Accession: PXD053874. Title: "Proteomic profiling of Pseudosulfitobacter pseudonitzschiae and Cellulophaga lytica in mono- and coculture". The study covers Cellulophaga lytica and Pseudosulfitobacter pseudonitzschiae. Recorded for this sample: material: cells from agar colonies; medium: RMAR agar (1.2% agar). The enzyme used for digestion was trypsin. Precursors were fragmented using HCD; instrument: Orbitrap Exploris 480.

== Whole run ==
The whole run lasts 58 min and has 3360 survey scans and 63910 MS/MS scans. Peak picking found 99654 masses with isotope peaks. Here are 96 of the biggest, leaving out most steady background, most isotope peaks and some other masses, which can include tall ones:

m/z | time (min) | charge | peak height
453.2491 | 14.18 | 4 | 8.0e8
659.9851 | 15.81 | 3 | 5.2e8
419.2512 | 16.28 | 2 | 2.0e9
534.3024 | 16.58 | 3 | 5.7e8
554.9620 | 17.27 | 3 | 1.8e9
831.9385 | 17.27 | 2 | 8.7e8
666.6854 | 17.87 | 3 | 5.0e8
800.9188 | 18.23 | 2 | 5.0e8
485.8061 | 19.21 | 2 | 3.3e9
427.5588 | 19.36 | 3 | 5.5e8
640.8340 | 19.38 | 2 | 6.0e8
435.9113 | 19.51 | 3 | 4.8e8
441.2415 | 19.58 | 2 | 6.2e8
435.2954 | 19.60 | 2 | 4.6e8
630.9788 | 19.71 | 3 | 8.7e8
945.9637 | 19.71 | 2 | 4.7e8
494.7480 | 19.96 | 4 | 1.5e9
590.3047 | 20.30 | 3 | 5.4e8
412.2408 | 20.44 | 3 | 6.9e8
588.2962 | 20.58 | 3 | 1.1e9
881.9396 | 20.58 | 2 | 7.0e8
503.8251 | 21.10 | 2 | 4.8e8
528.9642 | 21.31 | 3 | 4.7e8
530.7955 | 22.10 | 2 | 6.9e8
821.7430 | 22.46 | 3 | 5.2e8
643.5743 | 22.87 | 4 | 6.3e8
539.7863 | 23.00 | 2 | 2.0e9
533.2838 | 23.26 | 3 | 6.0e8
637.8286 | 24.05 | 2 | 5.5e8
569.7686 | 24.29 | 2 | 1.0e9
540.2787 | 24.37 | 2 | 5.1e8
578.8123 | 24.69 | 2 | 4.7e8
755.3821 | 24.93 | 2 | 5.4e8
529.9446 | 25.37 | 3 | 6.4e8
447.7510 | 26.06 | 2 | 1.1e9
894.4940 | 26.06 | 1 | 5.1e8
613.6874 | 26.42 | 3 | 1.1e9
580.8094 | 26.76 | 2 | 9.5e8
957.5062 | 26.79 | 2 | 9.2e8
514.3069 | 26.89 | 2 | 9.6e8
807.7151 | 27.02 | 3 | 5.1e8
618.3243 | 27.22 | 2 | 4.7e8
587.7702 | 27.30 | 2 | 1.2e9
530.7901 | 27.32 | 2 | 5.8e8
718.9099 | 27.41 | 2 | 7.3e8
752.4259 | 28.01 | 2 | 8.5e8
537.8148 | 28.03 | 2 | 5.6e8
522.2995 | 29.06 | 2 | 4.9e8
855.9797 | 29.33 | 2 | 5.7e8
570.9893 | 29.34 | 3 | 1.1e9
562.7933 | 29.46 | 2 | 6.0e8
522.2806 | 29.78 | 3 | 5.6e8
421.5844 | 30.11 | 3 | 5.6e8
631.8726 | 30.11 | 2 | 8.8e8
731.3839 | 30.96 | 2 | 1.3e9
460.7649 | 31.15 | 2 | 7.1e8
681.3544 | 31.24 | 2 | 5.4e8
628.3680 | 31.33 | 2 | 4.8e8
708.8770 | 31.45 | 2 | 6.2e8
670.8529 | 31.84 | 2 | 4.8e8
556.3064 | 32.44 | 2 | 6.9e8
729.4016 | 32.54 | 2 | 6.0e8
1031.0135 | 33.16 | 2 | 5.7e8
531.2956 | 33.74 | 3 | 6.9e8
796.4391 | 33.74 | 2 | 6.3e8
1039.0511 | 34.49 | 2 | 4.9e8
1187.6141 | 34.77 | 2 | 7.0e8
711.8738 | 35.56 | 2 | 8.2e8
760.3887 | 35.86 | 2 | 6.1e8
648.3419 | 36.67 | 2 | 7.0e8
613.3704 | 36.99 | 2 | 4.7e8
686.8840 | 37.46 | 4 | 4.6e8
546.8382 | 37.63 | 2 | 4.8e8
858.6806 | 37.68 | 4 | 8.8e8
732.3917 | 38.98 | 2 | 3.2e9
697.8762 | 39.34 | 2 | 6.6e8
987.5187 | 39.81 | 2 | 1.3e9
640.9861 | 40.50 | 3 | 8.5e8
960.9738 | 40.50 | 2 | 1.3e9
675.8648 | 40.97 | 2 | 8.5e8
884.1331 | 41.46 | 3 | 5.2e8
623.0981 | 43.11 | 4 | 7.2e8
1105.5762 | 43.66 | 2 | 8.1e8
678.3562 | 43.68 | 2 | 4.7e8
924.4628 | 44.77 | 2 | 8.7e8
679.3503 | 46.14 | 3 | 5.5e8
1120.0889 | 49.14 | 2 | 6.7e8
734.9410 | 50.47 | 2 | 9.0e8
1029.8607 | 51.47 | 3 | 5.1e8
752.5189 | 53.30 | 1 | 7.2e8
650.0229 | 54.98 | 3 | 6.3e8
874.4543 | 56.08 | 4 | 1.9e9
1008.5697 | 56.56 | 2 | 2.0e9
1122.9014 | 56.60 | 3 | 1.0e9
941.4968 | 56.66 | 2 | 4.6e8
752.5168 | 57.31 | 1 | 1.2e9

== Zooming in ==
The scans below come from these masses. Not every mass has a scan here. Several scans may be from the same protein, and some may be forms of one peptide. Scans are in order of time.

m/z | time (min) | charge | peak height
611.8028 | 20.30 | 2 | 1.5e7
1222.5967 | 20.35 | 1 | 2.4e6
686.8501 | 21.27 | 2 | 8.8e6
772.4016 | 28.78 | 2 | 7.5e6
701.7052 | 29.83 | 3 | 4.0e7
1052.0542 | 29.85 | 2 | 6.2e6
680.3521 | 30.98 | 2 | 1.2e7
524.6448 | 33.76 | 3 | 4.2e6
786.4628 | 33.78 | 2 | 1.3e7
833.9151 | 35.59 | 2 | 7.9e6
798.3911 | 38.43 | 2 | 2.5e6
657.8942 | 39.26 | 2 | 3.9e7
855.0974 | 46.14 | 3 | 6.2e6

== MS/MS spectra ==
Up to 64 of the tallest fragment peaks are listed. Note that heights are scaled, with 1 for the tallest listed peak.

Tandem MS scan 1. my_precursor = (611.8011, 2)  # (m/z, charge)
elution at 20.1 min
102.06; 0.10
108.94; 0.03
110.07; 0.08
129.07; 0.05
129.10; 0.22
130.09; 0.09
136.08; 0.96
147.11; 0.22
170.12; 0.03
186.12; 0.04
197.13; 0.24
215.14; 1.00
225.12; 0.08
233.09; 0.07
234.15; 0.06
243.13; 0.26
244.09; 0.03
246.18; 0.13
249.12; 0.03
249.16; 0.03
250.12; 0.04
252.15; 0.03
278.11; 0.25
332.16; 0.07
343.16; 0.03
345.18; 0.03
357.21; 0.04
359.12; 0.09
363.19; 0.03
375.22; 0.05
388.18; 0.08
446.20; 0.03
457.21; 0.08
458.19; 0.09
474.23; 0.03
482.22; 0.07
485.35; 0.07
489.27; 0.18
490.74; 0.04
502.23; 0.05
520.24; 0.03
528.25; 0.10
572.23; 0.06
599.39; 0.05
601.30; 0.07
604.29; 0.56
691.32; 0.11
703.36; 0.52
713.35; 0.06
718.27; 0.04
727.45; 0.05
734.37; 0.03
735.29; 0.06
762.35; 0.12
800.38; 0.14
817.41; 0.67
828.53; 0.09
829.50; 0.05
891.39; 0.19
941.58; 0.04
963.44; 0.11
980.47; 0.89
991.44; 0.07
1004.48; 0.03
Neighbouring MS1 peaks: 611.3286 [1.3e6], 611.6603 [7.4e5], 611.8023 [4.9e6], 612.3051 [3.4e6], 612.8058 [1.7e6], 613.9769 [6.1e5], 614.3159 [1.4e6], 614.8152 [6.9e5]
Hits:
1. EIYNVDNEVK: 99%
Source protein: UDP-glucose 4-epimerase (Celly_2633, F0R9V5)
Annotation:
| m/z | ion |
|---|---|
| 102.06 | a1 |
| 129.10 | y1-H2O |
| 130.09 | y1-NH3 |
| 136.08 | imm. Y |
| 147.11 | y1 |
| 215.14 | a2 |
| 225.12 | b2-H2O |
| 243.13 | b2 |
| 244.09 | NE internal |
| 246.18 | y2 |
| 250.12 | YN-CO internal |
| 278.11 | YN internal |
| 343.16 | NEV internal |
| 357.21 | y3-H2O |
| 359.12 | DNE internal |
| 375.22 | y3 |
| 388.18 | b3-H2O |
| 458.19 | VDNE internal |
| 482.22 | y8-NH3²⁺ |
| 489.27 | y4 |
| 490.74 | y8²⁺ |
| 502.23 | b4-H2O |
| 520.24 | b4 |
| 601.30 | b5-H2O |
| 604.29 | y5 |
| 703.36 | y6 |
| 800.38 | y7-NH3 |
| 817.41 | y7 |
| 963.44 | y8-NH3 |
| 980.47 | y8 |
Another precursor seems to contribute: NRQEYAELTQNPLKK [z=3] - y4 485.35, b4 528.25, y5 599.39, b5 691.32, y6 727.45, b6 762.35, b7 891.39, y8 941.58, b8 1004.48

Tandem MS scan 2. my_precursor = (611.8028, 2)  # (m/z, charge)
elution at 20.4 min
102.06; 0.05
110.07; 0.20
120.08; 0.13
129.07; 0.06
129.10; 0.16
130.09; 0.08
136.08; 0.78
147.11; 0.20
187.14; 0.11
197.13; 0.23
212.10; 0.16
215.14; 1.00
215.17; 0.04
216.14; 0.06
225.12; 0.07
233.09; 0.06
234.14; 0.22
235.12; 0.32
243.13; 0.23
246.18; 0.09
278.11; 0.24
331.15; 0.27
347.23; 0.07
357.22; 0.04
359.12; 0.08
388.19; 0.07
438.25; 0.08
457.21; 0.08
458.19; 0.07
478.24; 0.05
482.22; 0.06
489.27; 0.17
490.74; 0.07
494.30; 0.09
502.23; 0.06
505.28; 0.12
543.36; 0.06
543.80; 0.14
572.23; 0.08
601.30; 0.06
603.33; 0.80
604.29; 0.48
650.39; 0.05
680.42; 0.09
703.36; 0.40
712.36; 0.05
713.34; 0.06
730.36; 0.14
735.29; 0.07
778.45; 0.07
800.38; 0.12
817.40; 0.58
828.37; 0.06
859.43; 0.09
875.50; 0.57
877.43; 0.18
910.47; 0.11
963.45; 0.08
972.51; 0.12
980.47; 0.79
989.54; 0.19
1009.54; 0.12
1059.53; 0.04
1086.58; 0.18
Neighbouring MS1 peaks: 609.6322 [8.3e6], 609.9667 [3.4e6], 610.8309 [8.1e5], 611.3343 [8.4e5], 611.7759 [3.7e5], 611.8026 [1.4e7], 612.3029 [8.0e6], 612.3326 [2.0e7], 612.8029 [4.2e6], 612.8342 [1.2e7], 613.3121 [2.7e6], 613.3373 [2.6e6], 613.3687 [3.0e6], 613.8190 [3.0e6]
The same precursor as scan 1 and at about the same time. The peaks in common include scan 1's y1, y2, y4, y5, y6, y7, y8 and y8²⁺.
Hits:
1. EIYNVDNEVK: 99%
Source protein: UDP-glucose 4-epimerase (Celly_2633, F0R9V5)
Annotation:
| m/z | ion |
|---|---|
| 102.06 | a1 |
| 129.10 | y1-H2O |
| 130.09 | y1-NH3 |
| 136.08 | imm. Y |
| 147.11 | y1 |
| 215.14 | a2 |
| 225.12 | b2-H2O |
| 243.13 | b2 |
| 246.18 | y2 |
| 278.11 | YN internal |
| 357.22 | y3-H2O |
| 359.12 | DNE internal |
| 388.19 | b3-H2O |
| 458.19 | VDNE internal |
| 482.22 | y8-NH3²⁺ |
| 489.27 | y4 |
| 490.74 | y8²⁺ |
| 502.23 | b4-H2O |
| 601.30 | b5-H2O |
| 604.29 | y5 |
| 703.36 | y6 |
| 800.38 | y7-NH3 |
| 817.40 | y7 |
| 963.45 | y8-NH3 |
| 980.47 | y8 |

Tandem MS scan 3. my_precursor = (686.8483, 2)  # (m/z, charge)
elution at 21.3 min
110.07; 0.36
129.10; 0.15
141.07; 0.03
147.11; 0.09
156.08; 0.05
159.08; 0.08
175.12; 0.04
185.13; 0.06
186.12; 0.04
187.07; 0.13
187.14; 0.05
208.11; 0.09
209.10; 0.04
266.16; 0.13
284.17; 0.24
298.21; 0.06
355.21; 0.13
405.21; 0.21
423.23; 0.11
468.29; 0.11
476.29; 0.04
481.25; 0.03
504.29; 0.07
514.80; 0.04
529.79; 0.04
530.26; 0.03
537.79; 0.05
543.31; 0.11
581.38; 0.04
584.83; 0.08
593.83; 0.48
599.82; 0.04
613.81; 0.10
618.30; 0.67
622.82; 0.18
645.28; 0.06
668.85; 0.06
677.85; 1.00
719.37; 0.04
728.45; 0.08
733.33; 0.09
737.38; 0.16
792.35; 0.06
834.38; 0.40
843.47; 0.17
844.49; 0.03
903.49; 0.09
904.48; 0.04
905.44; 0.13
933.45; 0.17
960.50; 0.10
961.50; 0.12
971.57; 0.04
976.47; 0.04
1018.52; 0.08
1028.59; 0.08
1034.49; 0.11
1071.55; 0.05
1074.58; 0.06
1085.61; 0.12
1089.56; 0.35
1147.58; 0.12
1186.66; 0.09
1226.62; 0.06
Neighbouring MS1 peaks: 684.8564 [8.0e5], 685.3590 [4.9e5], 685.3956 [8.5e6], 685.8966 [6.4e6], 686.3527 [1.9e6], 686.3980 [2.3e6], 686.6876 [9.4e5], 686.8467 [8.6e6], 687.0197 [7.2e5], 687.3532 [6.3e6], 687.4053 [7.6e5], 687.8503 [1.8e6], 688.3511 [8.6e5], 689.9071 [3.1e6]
Hits:
1. QPLTVTDPNMTR: 99%
Source protein: UDP-glucose 4-epimerase (Celly_2633, F0R9V5)
Annotation:
| m/z | ion |
|---|---|
| 175.12 | y1 |
| 208.11 | b2-H2O |
| 423.23 | b4-NH3 |
| 613.81 | y11-H2O²⁺ |
| 618.30 | y5 |
| 622.82 | y11²⁺ |
| 677.85 | precursor-H2O²⁺ |
| 733.33 | y6 |
| 737.38 | b7-H2O |
| 834.38 | y7 |
| 933.45 | y8 |
| 1034.49 | y9 |
| 1147.58 | y10 |
| 1226.62 | y11-H2O |

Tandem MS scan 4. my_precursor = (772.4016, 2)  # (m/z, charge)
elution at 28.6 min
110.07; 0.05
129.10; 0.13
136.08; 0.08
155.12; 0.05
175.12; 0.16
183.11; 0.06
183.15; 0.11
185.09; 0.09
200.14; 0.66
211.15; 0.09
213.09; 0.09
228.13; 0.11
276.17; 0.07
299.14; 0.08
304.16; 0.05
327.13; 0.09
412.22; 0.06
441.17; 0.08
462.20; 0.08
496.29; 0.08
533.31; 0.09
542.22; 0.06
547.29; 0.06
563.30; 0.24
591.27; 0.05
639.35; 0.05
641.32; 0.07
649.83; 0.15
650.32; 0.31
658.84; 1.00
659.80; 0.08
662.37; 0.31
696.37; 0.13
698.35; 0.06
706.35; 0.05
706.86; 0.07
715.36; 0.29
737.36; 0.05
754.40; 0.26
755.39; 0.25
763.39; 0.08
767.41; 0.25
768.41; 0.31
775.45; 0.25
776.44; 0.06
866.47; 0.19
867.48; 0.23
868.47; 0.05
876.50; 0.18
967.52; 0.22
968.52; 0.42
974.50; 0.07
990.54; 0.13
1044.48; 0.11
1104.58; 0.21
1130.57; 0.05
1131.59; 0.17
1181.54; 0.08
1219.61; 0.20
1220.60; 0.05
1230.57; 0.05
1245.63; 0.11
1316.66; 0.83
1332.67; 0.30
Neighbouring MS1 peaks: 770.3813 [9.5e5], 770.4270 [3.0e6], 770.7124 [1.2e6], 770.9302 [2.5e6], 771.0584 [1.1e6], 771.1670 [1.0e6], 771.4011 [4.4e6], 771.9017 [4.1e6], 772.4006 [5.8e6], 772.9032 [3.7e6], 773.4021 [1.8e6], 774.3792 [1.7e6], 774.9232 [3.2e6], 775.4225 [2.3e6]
Hits:
1. NIPDNNTIVC[+71.0371]LTR: 90%
Source protein: UDP-glucose 4-epimerase (Celly_2633, F0R9V5)
Annotation:
| m/z | ion |
|---|---|
| 175.12 | y1 |
| 183.15 | IP-CO internal |
| 185.09 | PD-CO internal |
| 200.14 | a2 |
| 211.15 | IP internal |
| 213.09 | PD internal |
| 228.13 | b2 |
| 276.17 | y2 |
| 327.13 | PDN internal |
| 441.17 | PDNN internal |
| 542.22 | PDNNT internal |
| 563.30 | y4 |
| 649.83 | y11-H2O²⁺ |
| 650.32 | y11-NH3²⁺ |
| 658.84 | y11²⁺ |
| 662.37 | y5 |
| 763.39 | precursor-H2O²⁺ |
| 775.45 | y6 |
| 876.50 | y7 |
| 990.54 | y8 |
| 1104.58 | y9 |
| 1219.61 | y10 |
| 1316.66 | y11 |

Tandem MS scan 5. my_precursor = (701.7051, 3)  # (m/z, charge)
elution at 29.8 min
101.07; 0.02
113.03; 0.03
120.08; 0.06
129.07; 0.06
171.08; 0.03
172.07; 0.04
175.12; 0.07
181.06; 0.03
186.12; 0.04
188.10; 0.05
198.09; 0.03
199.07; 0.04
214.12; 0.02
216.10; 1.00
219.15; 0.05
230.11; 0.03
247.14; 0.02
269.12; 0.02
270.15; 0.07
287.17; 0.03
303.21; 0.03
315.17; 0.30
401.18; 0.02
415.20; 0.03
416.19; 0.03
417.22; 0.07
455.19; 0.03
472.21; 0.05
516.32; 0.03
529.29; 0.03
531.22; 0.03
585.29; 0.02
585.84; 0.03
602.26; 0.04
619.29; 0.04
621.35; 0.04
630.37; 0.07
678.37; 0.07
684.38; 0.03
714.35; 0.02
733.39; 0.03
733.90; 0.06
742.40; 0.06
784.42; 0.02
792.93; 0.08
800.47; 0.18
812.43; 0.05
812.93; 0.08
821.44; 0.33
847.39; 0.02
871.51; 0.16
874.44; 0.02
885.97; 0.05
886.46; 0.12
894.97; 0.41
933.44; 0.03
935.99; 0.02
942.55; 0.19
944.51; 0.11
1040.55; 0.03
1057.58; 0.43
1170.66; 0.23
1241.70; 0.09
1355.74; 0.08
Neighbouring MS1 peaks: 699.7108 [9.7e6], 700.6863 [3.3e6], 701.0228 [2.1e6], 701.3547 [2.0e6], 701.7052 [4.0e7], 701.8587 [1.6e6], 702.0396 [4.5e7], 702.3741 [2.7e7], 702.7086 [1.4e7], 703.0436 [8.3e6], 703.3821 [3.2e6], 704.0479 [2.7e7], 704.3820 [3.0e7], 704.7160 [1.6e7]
Hits:
1. TNVFGTQNAIDAAVANNVKR: 99%
Source protein: UDP-glucose 4-epimerase (Celly_2633, F0R9V5)
Annotation:
| m/z | ion |
|---|---|
| 101.07 | imm. Q |
| 120.08 | imm. F |
| 175.12 | y1 |
| 186.12 | NV-CO internal |
| 188.10 | a2 |
| 198.09 | b2-H2O |
| 199.07 | b2-NH3 |
| 214.12 | NV internal |
| 216.10 | b2 |
| 219.15 | VF-CO internal |
| 230.11 | TQ internal |
| 247.14 | VF internal |
| 287.17 | a3 |
| 303.21 | y2 |
| 315.17 | b3 |
| 401.18 | GTQN internal |
| 415.20 | TQNA internal |
| 516.32 | y4 |
| 529.29 | y10²⁺ |
| 585.84 | y11²⁺ |
| 621.35 | y12²⁺ |
| 630.37 | y5 |
| 678.37 | y13²⁺ |
| 684.38 | y6-NH3 |
| 733.39 | y14-H2O²⁺ |
| 733.90 | y14-NH3²⁺ |
| 742.40 | y14²⁺ |
| 784.42 | y15-NH3²⁺ |
| 792.93 | y15²⁺ |
| 800.47 | y7 |
| 812.43 | y16-H2O²⁺ |
| 812.93 | y16-NH3²⁺ |
| 821.44 | y16²⁺ |
| 871.51 | y8 |
| 885.97 | y17-H2O²⁺ |
| 886.46 | y17-NH3²⁺ |
| 894.97 | y17²⁺ |
| 933.44 | b9 |
| 935.99 | y18-NH3²⁺ |
| 942.55 | y9 |
| 944.51 | y18²⁺ |
| 1040.55 | y10-NH3 |
| 1057.58 | y10 |
| 1170.66 | y11 |
| 1241.70 | y12 |
| 1355.74 | y13 |

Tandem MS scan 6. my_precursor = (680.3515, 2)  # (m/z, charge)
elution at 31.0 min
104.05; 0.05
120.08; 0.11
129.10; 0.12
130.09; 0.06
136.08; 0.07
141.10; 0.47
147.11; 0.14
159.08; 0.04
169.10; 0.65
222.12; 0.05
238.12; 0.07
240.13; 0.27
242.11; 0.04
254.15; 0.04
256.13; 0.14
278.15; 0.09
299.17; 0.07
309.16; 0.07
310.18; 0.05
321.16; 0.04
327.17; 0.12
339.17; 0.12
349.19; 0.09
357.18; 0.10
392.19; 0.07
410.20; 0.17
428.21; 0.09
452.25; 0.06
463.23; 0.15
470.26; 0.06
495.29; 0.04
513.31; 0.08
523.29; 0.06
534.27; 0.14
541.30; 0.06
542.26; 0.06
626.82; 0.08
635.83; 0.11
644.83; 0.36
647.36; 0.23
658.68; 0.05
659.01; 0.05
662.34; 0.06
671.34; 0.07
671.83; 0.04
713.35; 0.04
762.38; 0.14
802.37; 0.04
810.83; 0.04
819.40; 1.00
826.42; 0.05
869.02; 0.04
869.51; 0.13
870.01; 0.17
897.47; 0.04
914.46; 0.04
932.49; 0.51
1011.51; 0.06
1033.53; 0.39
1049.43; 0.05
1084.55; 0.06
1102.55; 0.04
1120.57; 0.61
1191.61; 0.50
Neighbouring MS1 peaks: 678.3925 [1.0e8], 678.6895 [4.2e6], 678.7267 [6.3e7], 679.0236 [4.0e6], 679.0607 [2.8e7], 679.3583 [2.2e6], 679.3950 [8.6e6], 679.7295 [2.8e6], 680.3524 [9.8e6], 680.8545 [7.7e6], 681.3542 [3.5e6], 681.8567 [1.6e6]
Hits:
1. APASTIGDLANAMK: 99%
Source protein: UDP-glucose 4-epimerase (Celly_2633, F0R9V5)
Annotation:
| m/z | ion |
|---|---|
| 104.05 | imm. M |
| 129.10 | y1-H2O |
| 130.09 | y1-NH3 |
| 141.10 | a2 |
| 147.11 | y1 |
| 159.08 | AS internal |
| 169.10 | b2 |
| 222.12 | b3-H2O |
| 238.12 | PAS-H2O internal |
| 240.13 | b3 |
| 256.13 | PAS internal |
| 278.15 | y2 |
| 299.17 | a4 |
| 309.16 | b4-H2O |
| 327.17 | b4 |
| 349.19 | y3 |
| 357.18 | PAST internal |
| 410.20 | y8²⁺ |
| 428.21 | b5 |
| 463.23 | y4 |
| 470.26 | PASTI internal |
| 513.31 | a6 |
| 523.29 | b6-H2O |
| 534.27 | y5 |
| 541.30 | b6 |
| 635.83 | y13-H2O²⁺ |
| 644.83 | y13²⁺ |
| 647.36 | y6 |
| 671.34 | precursor-H2O²⁺ |
| 671.83 | precursor-NH3²⁺ |
| 713.35 | b8 |
| 762.38 | y7 |
| 819.40 | y8 |
| 897.47 | b10 |
| 932.49 | y9 |
| 1011.51 | b11 |
| 1033.53 | y10 |
| 1120.57 | y11 |
| 1191.61 | y12 |

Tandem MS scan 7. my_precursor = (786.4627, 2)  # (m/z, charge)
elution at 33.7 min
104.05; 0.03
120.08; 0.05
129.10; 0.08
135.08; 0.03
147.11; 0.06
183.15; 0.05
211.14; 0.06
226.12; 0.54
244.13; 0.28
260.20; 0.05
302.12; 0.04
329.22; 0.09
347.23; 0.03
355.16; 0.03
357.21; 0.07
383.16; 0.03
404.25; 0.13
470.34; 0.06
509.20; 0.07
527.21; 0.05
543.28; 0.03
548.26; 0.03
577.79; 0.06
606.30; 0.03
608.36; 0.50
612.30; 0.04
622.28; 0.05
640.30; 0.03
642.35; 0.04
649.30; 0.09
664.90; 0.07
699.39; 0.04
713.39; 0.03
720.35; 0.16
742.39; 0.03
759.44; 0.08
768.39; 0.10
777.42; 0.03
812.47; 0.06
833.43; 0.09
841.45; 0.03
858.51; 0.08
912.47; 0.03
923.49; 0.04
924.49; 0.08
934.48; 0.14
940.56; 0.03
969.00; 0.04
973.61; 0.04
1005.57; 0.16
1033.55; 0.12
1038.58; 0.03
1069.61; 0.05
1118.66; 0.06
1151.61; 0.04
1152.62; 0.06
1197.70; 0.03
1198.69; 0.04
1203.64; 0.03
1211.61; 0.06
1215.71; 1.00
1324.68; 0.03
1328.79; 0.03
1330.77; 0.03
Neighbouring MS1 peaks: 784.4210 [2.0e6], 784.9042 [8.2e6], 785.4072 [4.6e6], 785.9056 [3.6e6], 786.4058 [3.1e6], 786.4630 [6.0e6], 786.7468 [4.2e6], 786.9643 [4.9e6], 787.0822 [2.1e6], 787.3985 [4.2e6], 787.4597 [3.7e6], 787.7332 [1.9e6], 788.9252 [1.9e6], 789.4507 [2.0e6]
Hits:
1. GSVIPLFVNQIKEK: 99%
Source protein: UDP-glucose 4-epimerase (Celly_2633, F0R9V5)
Annotation:
| m/z | ion |
|---|---|
| 120.08 | imm. F |
| 129.10 | y1-H2O |
| 147.11 | y1 |
| 183.15 | IP-CO internal |
| 211.14 | IP internal |
| 226.12 | b3-H2O |
| 244.13 | b3 |
| 329.22 | a4 |
| 357.21 | b4 |
| 404.25 | y3 |
| 608.36 | y10²⁺ |
| 664.90 | y11²⁺ |
| 699.39 | PLFVNQ internal |
| 759.44 | y6 |
| 858.51 | y7 |
| 1005.57 | y8 |
| 1118.66 | y9 |
| 1197.70 | y10-H2O |
| 1198.69 | y10-NH3 |
| 1215.71 | y10 |
| 1328.79 | y11 |

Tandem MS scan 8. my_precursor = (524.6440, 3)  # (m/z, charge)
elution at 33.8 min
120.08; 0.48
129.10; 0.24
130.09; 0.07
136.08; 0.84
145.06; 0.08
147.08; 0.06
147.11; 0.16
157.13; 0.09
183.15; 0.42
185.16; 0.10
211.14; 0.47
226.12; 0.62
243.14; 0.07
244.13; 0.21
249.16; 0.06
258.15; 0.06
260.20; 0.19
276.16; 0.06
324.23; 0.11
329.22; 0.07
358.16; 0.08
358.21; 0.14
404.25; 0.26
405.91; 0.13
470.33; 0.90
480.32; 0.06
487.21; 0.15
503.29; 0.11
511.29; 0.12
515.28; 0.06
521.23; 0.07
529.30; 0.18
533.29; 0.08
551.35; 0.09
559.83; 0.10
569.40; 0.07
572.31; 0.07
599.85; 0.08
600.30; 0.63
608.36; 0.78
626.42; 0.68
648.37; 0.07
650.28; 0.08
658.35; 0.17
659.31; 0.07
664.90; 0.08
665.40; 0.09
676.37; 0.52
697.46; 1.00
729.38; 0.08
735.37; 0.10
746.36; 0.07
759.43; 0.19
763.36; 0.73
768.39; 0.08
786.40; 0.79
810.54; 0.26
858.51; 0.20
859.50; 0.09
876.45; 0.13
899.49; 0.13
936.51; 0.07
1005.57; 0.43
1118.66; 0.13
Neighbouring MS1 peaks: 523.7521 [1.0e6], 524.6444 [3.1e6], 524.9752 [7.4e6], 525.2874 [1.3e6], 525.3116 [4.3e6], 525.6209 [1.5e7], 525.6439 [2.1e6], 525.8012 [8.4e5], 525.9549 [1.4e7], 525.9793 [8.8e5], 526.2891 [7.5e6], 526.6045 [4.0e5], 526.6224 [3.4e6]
Same neutral mass as scan 7, in a different charge state and at about the same time. Recurring here: scan 7's y1, y3, y6, y7, y8, y9, y10²⁺ and y11²⁺.
Hits:
1. GSVIPLFVNQIKEK: 99%
Source protein: UDP-glucose 4-epimerase (Celly_2633, F0R9V5)
Annotation:
| m/z | ion |
|---|---|
| 120.08 | imm. F |
| 129.10 | y1-H2O |
| 130.09 | y1-NH3 |
| 145.06 | b2 |
| 147.11 | y1 |
| 226.12 | b3-H2O |
| 244.13 | b3 |
| 258.15 | y2-H2O |
| 276.16 | y2 |
| 324.23 | IPL internal |
| 358.21 | PLF internal |
| 404.25 | y3 |
| 503.29 | y8²⁺ |
| 559.83 | y9²⁺ |
| 599.85 | y10-NH3²⁺ |
| 608.36 | y10²⁺ |
| 664.90 | y11²⁺ |
| 665.40 | y11²⁺ iso1 |
| 759.43 | y6 |
| 858.51 | y7 |
| 1005.57 | y8 |
| 1118.66 | y9 |

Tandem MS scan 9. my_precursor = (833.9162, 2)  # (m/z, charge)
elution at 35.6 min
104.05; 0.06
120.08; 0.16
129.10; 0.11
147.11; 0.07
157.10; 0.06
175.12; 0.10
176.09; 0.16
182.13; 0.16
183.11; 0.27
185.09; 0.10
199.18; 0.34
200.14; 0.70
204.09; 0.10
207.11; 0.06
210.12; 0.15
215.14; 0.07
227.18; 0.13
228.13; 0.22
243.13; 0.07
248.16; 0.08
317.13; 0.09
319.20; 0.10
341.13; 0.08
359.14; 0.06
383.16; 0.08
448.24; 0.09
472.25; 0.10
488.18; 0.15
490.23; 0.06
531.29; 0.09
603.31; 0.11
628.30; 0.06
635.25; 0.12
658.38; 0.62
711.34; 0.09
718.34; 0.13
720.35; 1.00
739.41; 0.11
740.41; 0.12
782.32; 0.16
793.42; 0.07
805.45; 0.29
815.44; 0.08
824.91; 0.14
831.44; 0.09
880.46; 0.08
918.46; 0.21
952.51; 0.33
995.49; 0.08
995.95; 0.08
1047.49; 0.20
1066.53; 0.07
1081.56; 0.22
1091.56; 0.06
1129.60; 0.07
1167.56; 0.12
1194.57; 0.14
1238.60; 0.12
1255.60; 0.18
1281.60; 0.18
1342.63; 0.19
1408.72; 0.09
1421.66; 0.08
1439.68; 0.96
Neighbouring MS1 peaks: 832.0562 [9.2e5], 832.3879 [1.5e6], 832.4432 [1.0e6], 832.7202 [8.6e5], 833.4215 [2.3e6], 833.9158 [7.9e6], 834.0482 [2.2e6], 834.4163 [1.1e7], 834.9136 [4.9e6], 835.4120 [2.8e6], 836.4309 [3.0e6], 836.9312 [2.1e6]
Hits:
1. QVPSC[+71.0371]EFFPLEATK: 90%
Source protein: UDP-glucose 4-epimerase (Celly_2633, F0R9V5)
Annotation:
| m/z | ion |
|---|---|
| 120.08 | imm. F |
| 129.10 | y1-H2O |
| 147.11 | y1 |
| 157.10 | PS-CO internal |
| 185.09 | PS internal |
| 200.14 | a2 |
| 210.12 | b2-H2O |
| 215.14 | LE-CO internal |
| 228.13 | b2 |
| 243.13 | LE internal |
| 248.16 | y2 |
| 319.20 | y3 |
| 341.13 | PSC[+71.0371]-H2O internal |
| 359.14 | PSC[+71.0371] internal |
| 448.24 | y4 |
| 488.18 | PSC[+71.0371]E internal |
| 628.30 | y10²⁺ |
| 635.25 | PSC[+71.0371]EF internal |
| 658.38 | y6 |
| 711.34 | y12-H2O²⁺ |
| 720.35 | y12²⁺ |
| 782.32 | PSC[+71.0371]EFF internal |
| 805.45 | y7 |
| 824.91 | precursor-H2O²⁺ |
| 952.51 | y8 |
| 1081.56 | y9 |
| 1255.60 | y10 |
| 1342.63 | y11 |
| 1439.68 | y12 |

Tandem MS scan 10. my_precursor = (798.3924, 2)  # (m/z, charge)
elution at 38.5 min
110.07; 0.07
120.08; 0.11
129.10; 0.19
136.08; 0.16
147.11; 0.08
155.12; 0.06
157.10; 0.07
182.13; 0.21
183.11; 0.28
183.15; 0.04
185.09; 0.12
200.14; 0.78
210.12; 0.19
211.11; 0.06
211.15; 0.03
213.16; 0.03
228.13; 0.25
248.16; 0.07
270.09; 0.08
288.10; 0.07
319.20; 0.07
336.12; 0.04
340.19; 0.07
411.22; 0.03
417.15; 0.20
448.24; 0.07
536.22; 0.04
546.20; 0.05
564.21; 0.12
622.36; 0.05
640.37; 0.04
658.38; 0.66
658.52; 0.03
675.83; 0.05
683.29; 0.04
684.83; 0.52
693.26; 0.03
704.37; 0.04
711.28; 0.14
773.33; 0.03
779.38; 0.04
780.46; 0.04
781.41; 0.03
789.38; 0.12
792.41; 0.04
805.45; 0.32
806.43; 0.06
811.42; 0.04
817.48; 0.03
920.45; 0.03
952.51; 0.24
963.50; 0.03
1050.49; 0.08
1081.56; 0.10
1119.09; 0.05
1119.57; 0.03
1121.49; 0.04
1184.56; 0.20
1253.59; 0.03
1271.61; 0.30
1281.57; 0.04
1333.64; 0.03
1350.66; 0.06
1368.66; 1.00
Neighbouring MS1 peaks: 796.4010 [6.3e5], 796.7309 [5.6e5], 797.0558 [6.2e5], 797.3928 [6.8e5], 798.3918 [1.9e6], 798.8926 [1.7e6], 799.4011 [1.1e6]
Relative to scan 9, the neutral mass is about 71.05 Da lighter. The peaks in common include that scan's y1, y2, y3, y4, y6, y7, y8 and y9. Shifted by that mass, divided by the ion's charge: that scan's y10 to 1184.56, y11 to 1271.61, y12 to 1368.66, y12²⁺ to 684.83.
Hits:
1. QVPSCEFFPLEATK: 90%
Source protein: UDP-glucose 4-epimerase (Celly_2633, F0R9V5)
Annotation:
| m/z | ion |
|---|---|
| 120.08 | imm. F |
| 129.10 | y1-H2O |
| 147.11 | y1 |
| 157.10 | PS-CO internal |
| 183.15 | PL-CO internal |
| 185.09 | PS internal |
| 200.14 | a2 |
| 210.12 | b2-H2O |
| 211.11 | b2-NH3 |
| 211.15 | PL internal |
| 228.13 | b2 |
| 248.16 | y2 |
| 270.09 | PSC-H2O internal |
| 288.10 | PSC internal |
| 319.20 | y3 |
| 340.19 | PLE internal |
| 411.22 | PLEA internal |
| 417.15 | PSCE internal |
| 448.24 | y4 |
| 564.21 | PSCEF internal |
| 640.37 | y6-H2O |
| 658.38 | y6 |
| 675.83 | y12-H2O²⁺ |
| 684.83 | y12²⁺ |
| 711.28 | PSCEFF internal |
| 773.33 | b7-H2O |
| 789.38 | precursor-H2O²⁺ |
| 805.45 | y7 |
| 952.51 | y8 |
| 1081.56 | y9 |
| 1184.56 | y10 |
| 1253.59 | y11-H2O |
| 1271.61 | y11 |
| 1368.66 | y12 |

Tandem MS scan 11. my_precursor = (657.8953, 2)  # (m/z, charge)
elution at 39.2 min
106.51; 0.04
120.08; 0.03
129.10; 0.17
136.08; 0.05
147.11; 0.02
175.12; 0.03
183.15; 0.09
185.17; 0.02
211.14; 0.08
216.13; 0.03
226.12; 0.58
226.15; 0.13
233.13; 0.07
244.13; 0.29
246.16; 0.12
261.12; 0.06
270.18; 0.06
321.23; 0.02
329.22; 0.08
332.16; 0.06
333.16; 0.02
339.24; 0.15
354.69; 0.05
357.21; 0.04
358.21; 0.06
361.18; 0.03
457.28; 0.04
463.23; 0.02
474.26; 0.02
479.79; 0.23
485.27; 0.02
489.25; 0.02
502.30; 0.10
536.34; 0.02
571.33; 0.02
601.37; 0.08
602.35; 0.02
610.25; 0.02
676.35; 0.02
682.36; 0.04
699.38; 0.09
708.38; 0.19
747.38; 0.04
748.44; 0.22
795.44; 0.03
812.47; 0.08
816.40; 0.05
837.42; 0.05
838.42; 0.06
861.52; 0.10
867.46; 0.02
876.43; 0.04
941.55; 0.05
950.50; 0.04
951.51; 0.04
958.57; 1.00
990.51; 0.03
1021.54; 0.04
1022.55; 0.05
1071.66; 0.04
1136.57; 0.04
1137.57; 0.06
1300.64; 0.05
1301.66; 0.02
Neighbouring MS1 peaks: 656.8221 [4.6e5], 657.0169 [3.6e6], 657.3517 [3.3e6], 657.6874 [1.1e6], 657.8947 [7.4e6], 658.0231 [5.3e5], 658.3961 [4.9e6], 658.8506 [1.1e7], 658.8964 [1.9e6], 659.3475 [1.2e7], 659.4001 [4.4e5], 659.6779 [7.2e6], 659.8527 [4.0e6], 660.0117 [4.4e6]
Relative to scan 8, this peptide measures about 257.13 Da lighter. Shared peaks include scan 8's b3 and y1. Moved by the same mass, divided by the ion's charge: that scan's y6 to 502.30 (y4 here), y7 to 601.37 (y5 here), y8 to 748.44 (y6 here), y9 to 861.52 (y7 here), y10²⁺ to 479.79 (y8²⁺ here).
Hits:
1. GSVIPLFVNQIK: 99%
Source protein: UDP-glucose 4-epimerase (Celly_2633, F0R9V5)
Annotation:
| m/z | ion |
|---|---|
| 120.08 | imm. F |
| 129.10 | y1-H2O |
| 147.11 | y1 |
| 183.15 | IP-CO internal |
| 211.14 | IP internal |
| 216.13 | a3 |
| 226.12 | b3-H2O |
| 244.13 | b3 |
| 329.22 | a4 |
| 357.21 | b4 |
| 358.21 | PLF internal |
| 457.28 | PLFV internal |
| 479.79 | y8²⁺ |
| 485.27 | y4-NH3 |
| 489.25 | FVNQ internal |
| 502.30 | y4 |
| 536.34 | y9²⁺ |
| 571.33 | PLFVN internal |
| 601.37 | y5 |
| 699.38 | PLFVNQ internal |
| 748.44 | y6 |
| 861.52 | y7 |
| 941.55 | y8-NH3 |
| 958.57 | y8 |
| 1071.66 | y9 |
Another precursor seems to contribute: EAEKQAPILLEAQEMLR [z=3] - y1 175.12, y5 676.35, y6 747.38, b8 867.46, y7 876.43

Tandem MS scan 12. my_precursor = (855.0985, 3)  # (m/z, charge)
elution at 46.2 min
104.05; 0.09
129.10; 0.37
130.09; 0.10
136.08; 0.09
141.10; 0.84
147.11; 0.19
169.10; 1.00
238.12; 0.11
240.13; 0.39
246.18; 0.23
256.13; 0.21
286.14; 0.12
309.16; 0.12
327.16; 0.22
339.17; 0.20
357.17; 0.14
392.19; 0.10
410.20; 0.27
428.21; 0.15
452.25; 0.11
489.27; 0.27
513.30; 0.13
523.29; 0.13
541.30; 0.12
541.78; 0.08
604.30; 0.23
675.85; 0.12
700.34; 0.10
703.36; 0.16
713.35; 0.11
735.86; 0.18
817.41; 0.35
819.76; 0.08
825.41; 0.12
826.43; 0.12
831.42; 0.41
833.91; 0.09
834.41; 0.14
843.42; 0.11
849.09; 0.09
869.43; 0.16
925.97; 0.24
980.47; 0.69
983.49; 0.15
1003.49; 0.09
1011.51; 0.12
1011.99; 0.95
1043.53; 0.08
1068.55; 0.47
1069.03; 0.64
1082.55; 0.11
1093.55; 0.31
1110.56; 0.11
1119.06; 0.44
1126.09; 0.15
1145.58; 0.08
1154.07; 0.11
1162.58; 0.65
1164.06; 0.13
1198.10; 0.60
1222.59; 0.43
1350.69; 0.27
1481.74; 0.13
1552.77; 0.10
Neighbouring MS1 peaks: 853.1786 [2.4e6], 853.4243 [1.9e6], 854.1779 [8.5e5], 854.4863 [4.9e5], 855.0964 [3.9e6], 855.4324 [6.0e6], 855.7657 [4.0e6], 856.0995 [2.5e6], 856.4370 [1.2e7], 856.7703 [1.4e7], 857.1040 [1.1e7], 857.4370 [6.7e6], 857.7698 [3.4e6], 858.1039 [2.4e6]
Compared with scan 6, this peptide measures about 1203.59 Da heavier. Shared peaks include scan 6's b2, b3, b4, b5, b6, b8, b11 and y1. Shifted by that mass, divided by the ion's charge: scan 6's y2 to 1481.74 (y12 here), y3 to 1552.77 (y13 here), y8²⁺ to 1011.99 (y18²⁺ here).
Hits:
1. APASTIGDLANAMKEIYNVDNEVK: 98%
Source protein: UDP-glucose 4-epimerase (Celly_2633, F0R9V5)
Annotation:
| m/z | ion |
|---|---|
| 104.05 | imm. M |
| 129.10 | y1-H2O |
| 130.09 | y1-NH3 |
| 136.08 | imm. Y |
| 141.10 | a2 |
| 147.11 | y1 |
| 169.10 | b2 |
| 238.12 | PAS-H2O internal |
| 240.13 | b3 |
| 246.18 | y2 |
| 256.13 | PAS internal |
| 286.14 | IGD internal |
| 309.16 | b4-H2O |
| 327.16 | b4 |
| 410.20 | b5-H2O |
| 428.21 | b5 |
| 489.27 | y4 |
| 513.30 | a6 |
| 523.29 | b6-H2O |
| 541.30 | b6 |
| 604.30 | y5 |
| 675.85 | y11²⁺ |
| 703.36 | y6 |
| 713.35 | b8 |
| 735.86 | b15²⁺ |
| 817.41 | y7 |
| 826.43 | b9 |
| 833.91 | y14²⁺ |
| 834.41 | y14²⁺ iso1 |
| 849.09 | precursor-H2O³⁺ |
| 869.43 | y15²⁺ |
| 925.97 | y16²⁺ |
| 980.47 | y8 |
| 983.49 | y17²⁺ |
| 1003.49 | y18-NH3²⁺ |
| 1011.51 | b11 |
| 1011.99 | y18²⁺ |
| 1068.55 | y19²⁺ |
| 1082.55 | b12 |
| 1093.55 | y9 |
| 1110.56 | y20-NH3²⁺ |
| 1119.06 | y20²⁺ |
| 1154.07 | y21-NH3²⁺ |
| 1162.58 | y21²⁺ |
| 1198.10 | y22²⁺ |
| 1222.59 | y10 |
| 1350.69 | y11 |
| 1481.74 | y12 |
| 1552.77 | y13 |

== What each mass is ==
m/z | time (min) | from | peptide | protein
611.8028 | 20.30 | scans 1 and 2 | EIYNVDNEVK | UDP-glucose 4-epimerase (F0R9V5)
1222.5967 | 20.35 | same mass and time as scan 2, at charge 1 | EIYNVDNEVK | UDP-glucose 4-epimerase (F0R9V5)
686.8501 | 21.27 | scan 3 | QPLTVTDPNMTR | UDP-glucose 4-epimerase (F0R9V5)
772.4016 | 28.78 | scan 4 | NIPDNNTIVC[+71.0371]LTR | UDP-glucose 4-epimerase (F0R9V5)
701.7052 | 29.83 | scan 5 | TNVFGTQNAIDAAVANNVKR | UDP-glucose 4-epimerase (F0R9V5)
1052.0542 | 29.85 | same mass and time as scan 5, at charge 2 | TNVFGTQNAIDAAVANNVKR | UDP-glucose 4-epimerase (F0R9V5)
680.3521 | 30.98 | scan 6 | APASTIGDLANAMK | UDP-glucose 4-epimerase (F0R9V5)
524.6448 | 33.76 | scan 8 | GSVIPLFVNQIKEK | UDP-glucose 4-epimerase (F0R9V5)
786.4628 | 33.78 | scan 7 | GSVIPLFVNQIKEK | UDP-glucose 4-epimerase (F0R9V5)
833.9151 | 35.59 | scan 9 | QVPSC[+71.0371]EFFPLEATK | UDP-glucose 4-epimerase (F0R9V5)
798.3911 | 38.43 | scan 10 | QVPSCEFFPLEATK | UDP-glucose 4-epimerase (F0R9V5)
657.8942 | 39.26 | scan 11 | GSVIPLFVNQIK | UDP-glucose 4-epimerase (F0R9V5)
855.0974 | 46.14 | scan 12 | APASTIGDLANAMKEIYNVDNEVK | UDP-glucose 4-epimerase (F0R9V5)

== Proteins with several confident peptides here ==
- Scans 1, 2, 3, 4, 5, 6, 7, 8, 9, 10, 11 and 12: 9 peptides of UDP-glucose 4-epimerase (Celly_2633, F0R9V5). These scans cover residues 85-118, 151-163, 172-197 and 226-249 of its 334 residues.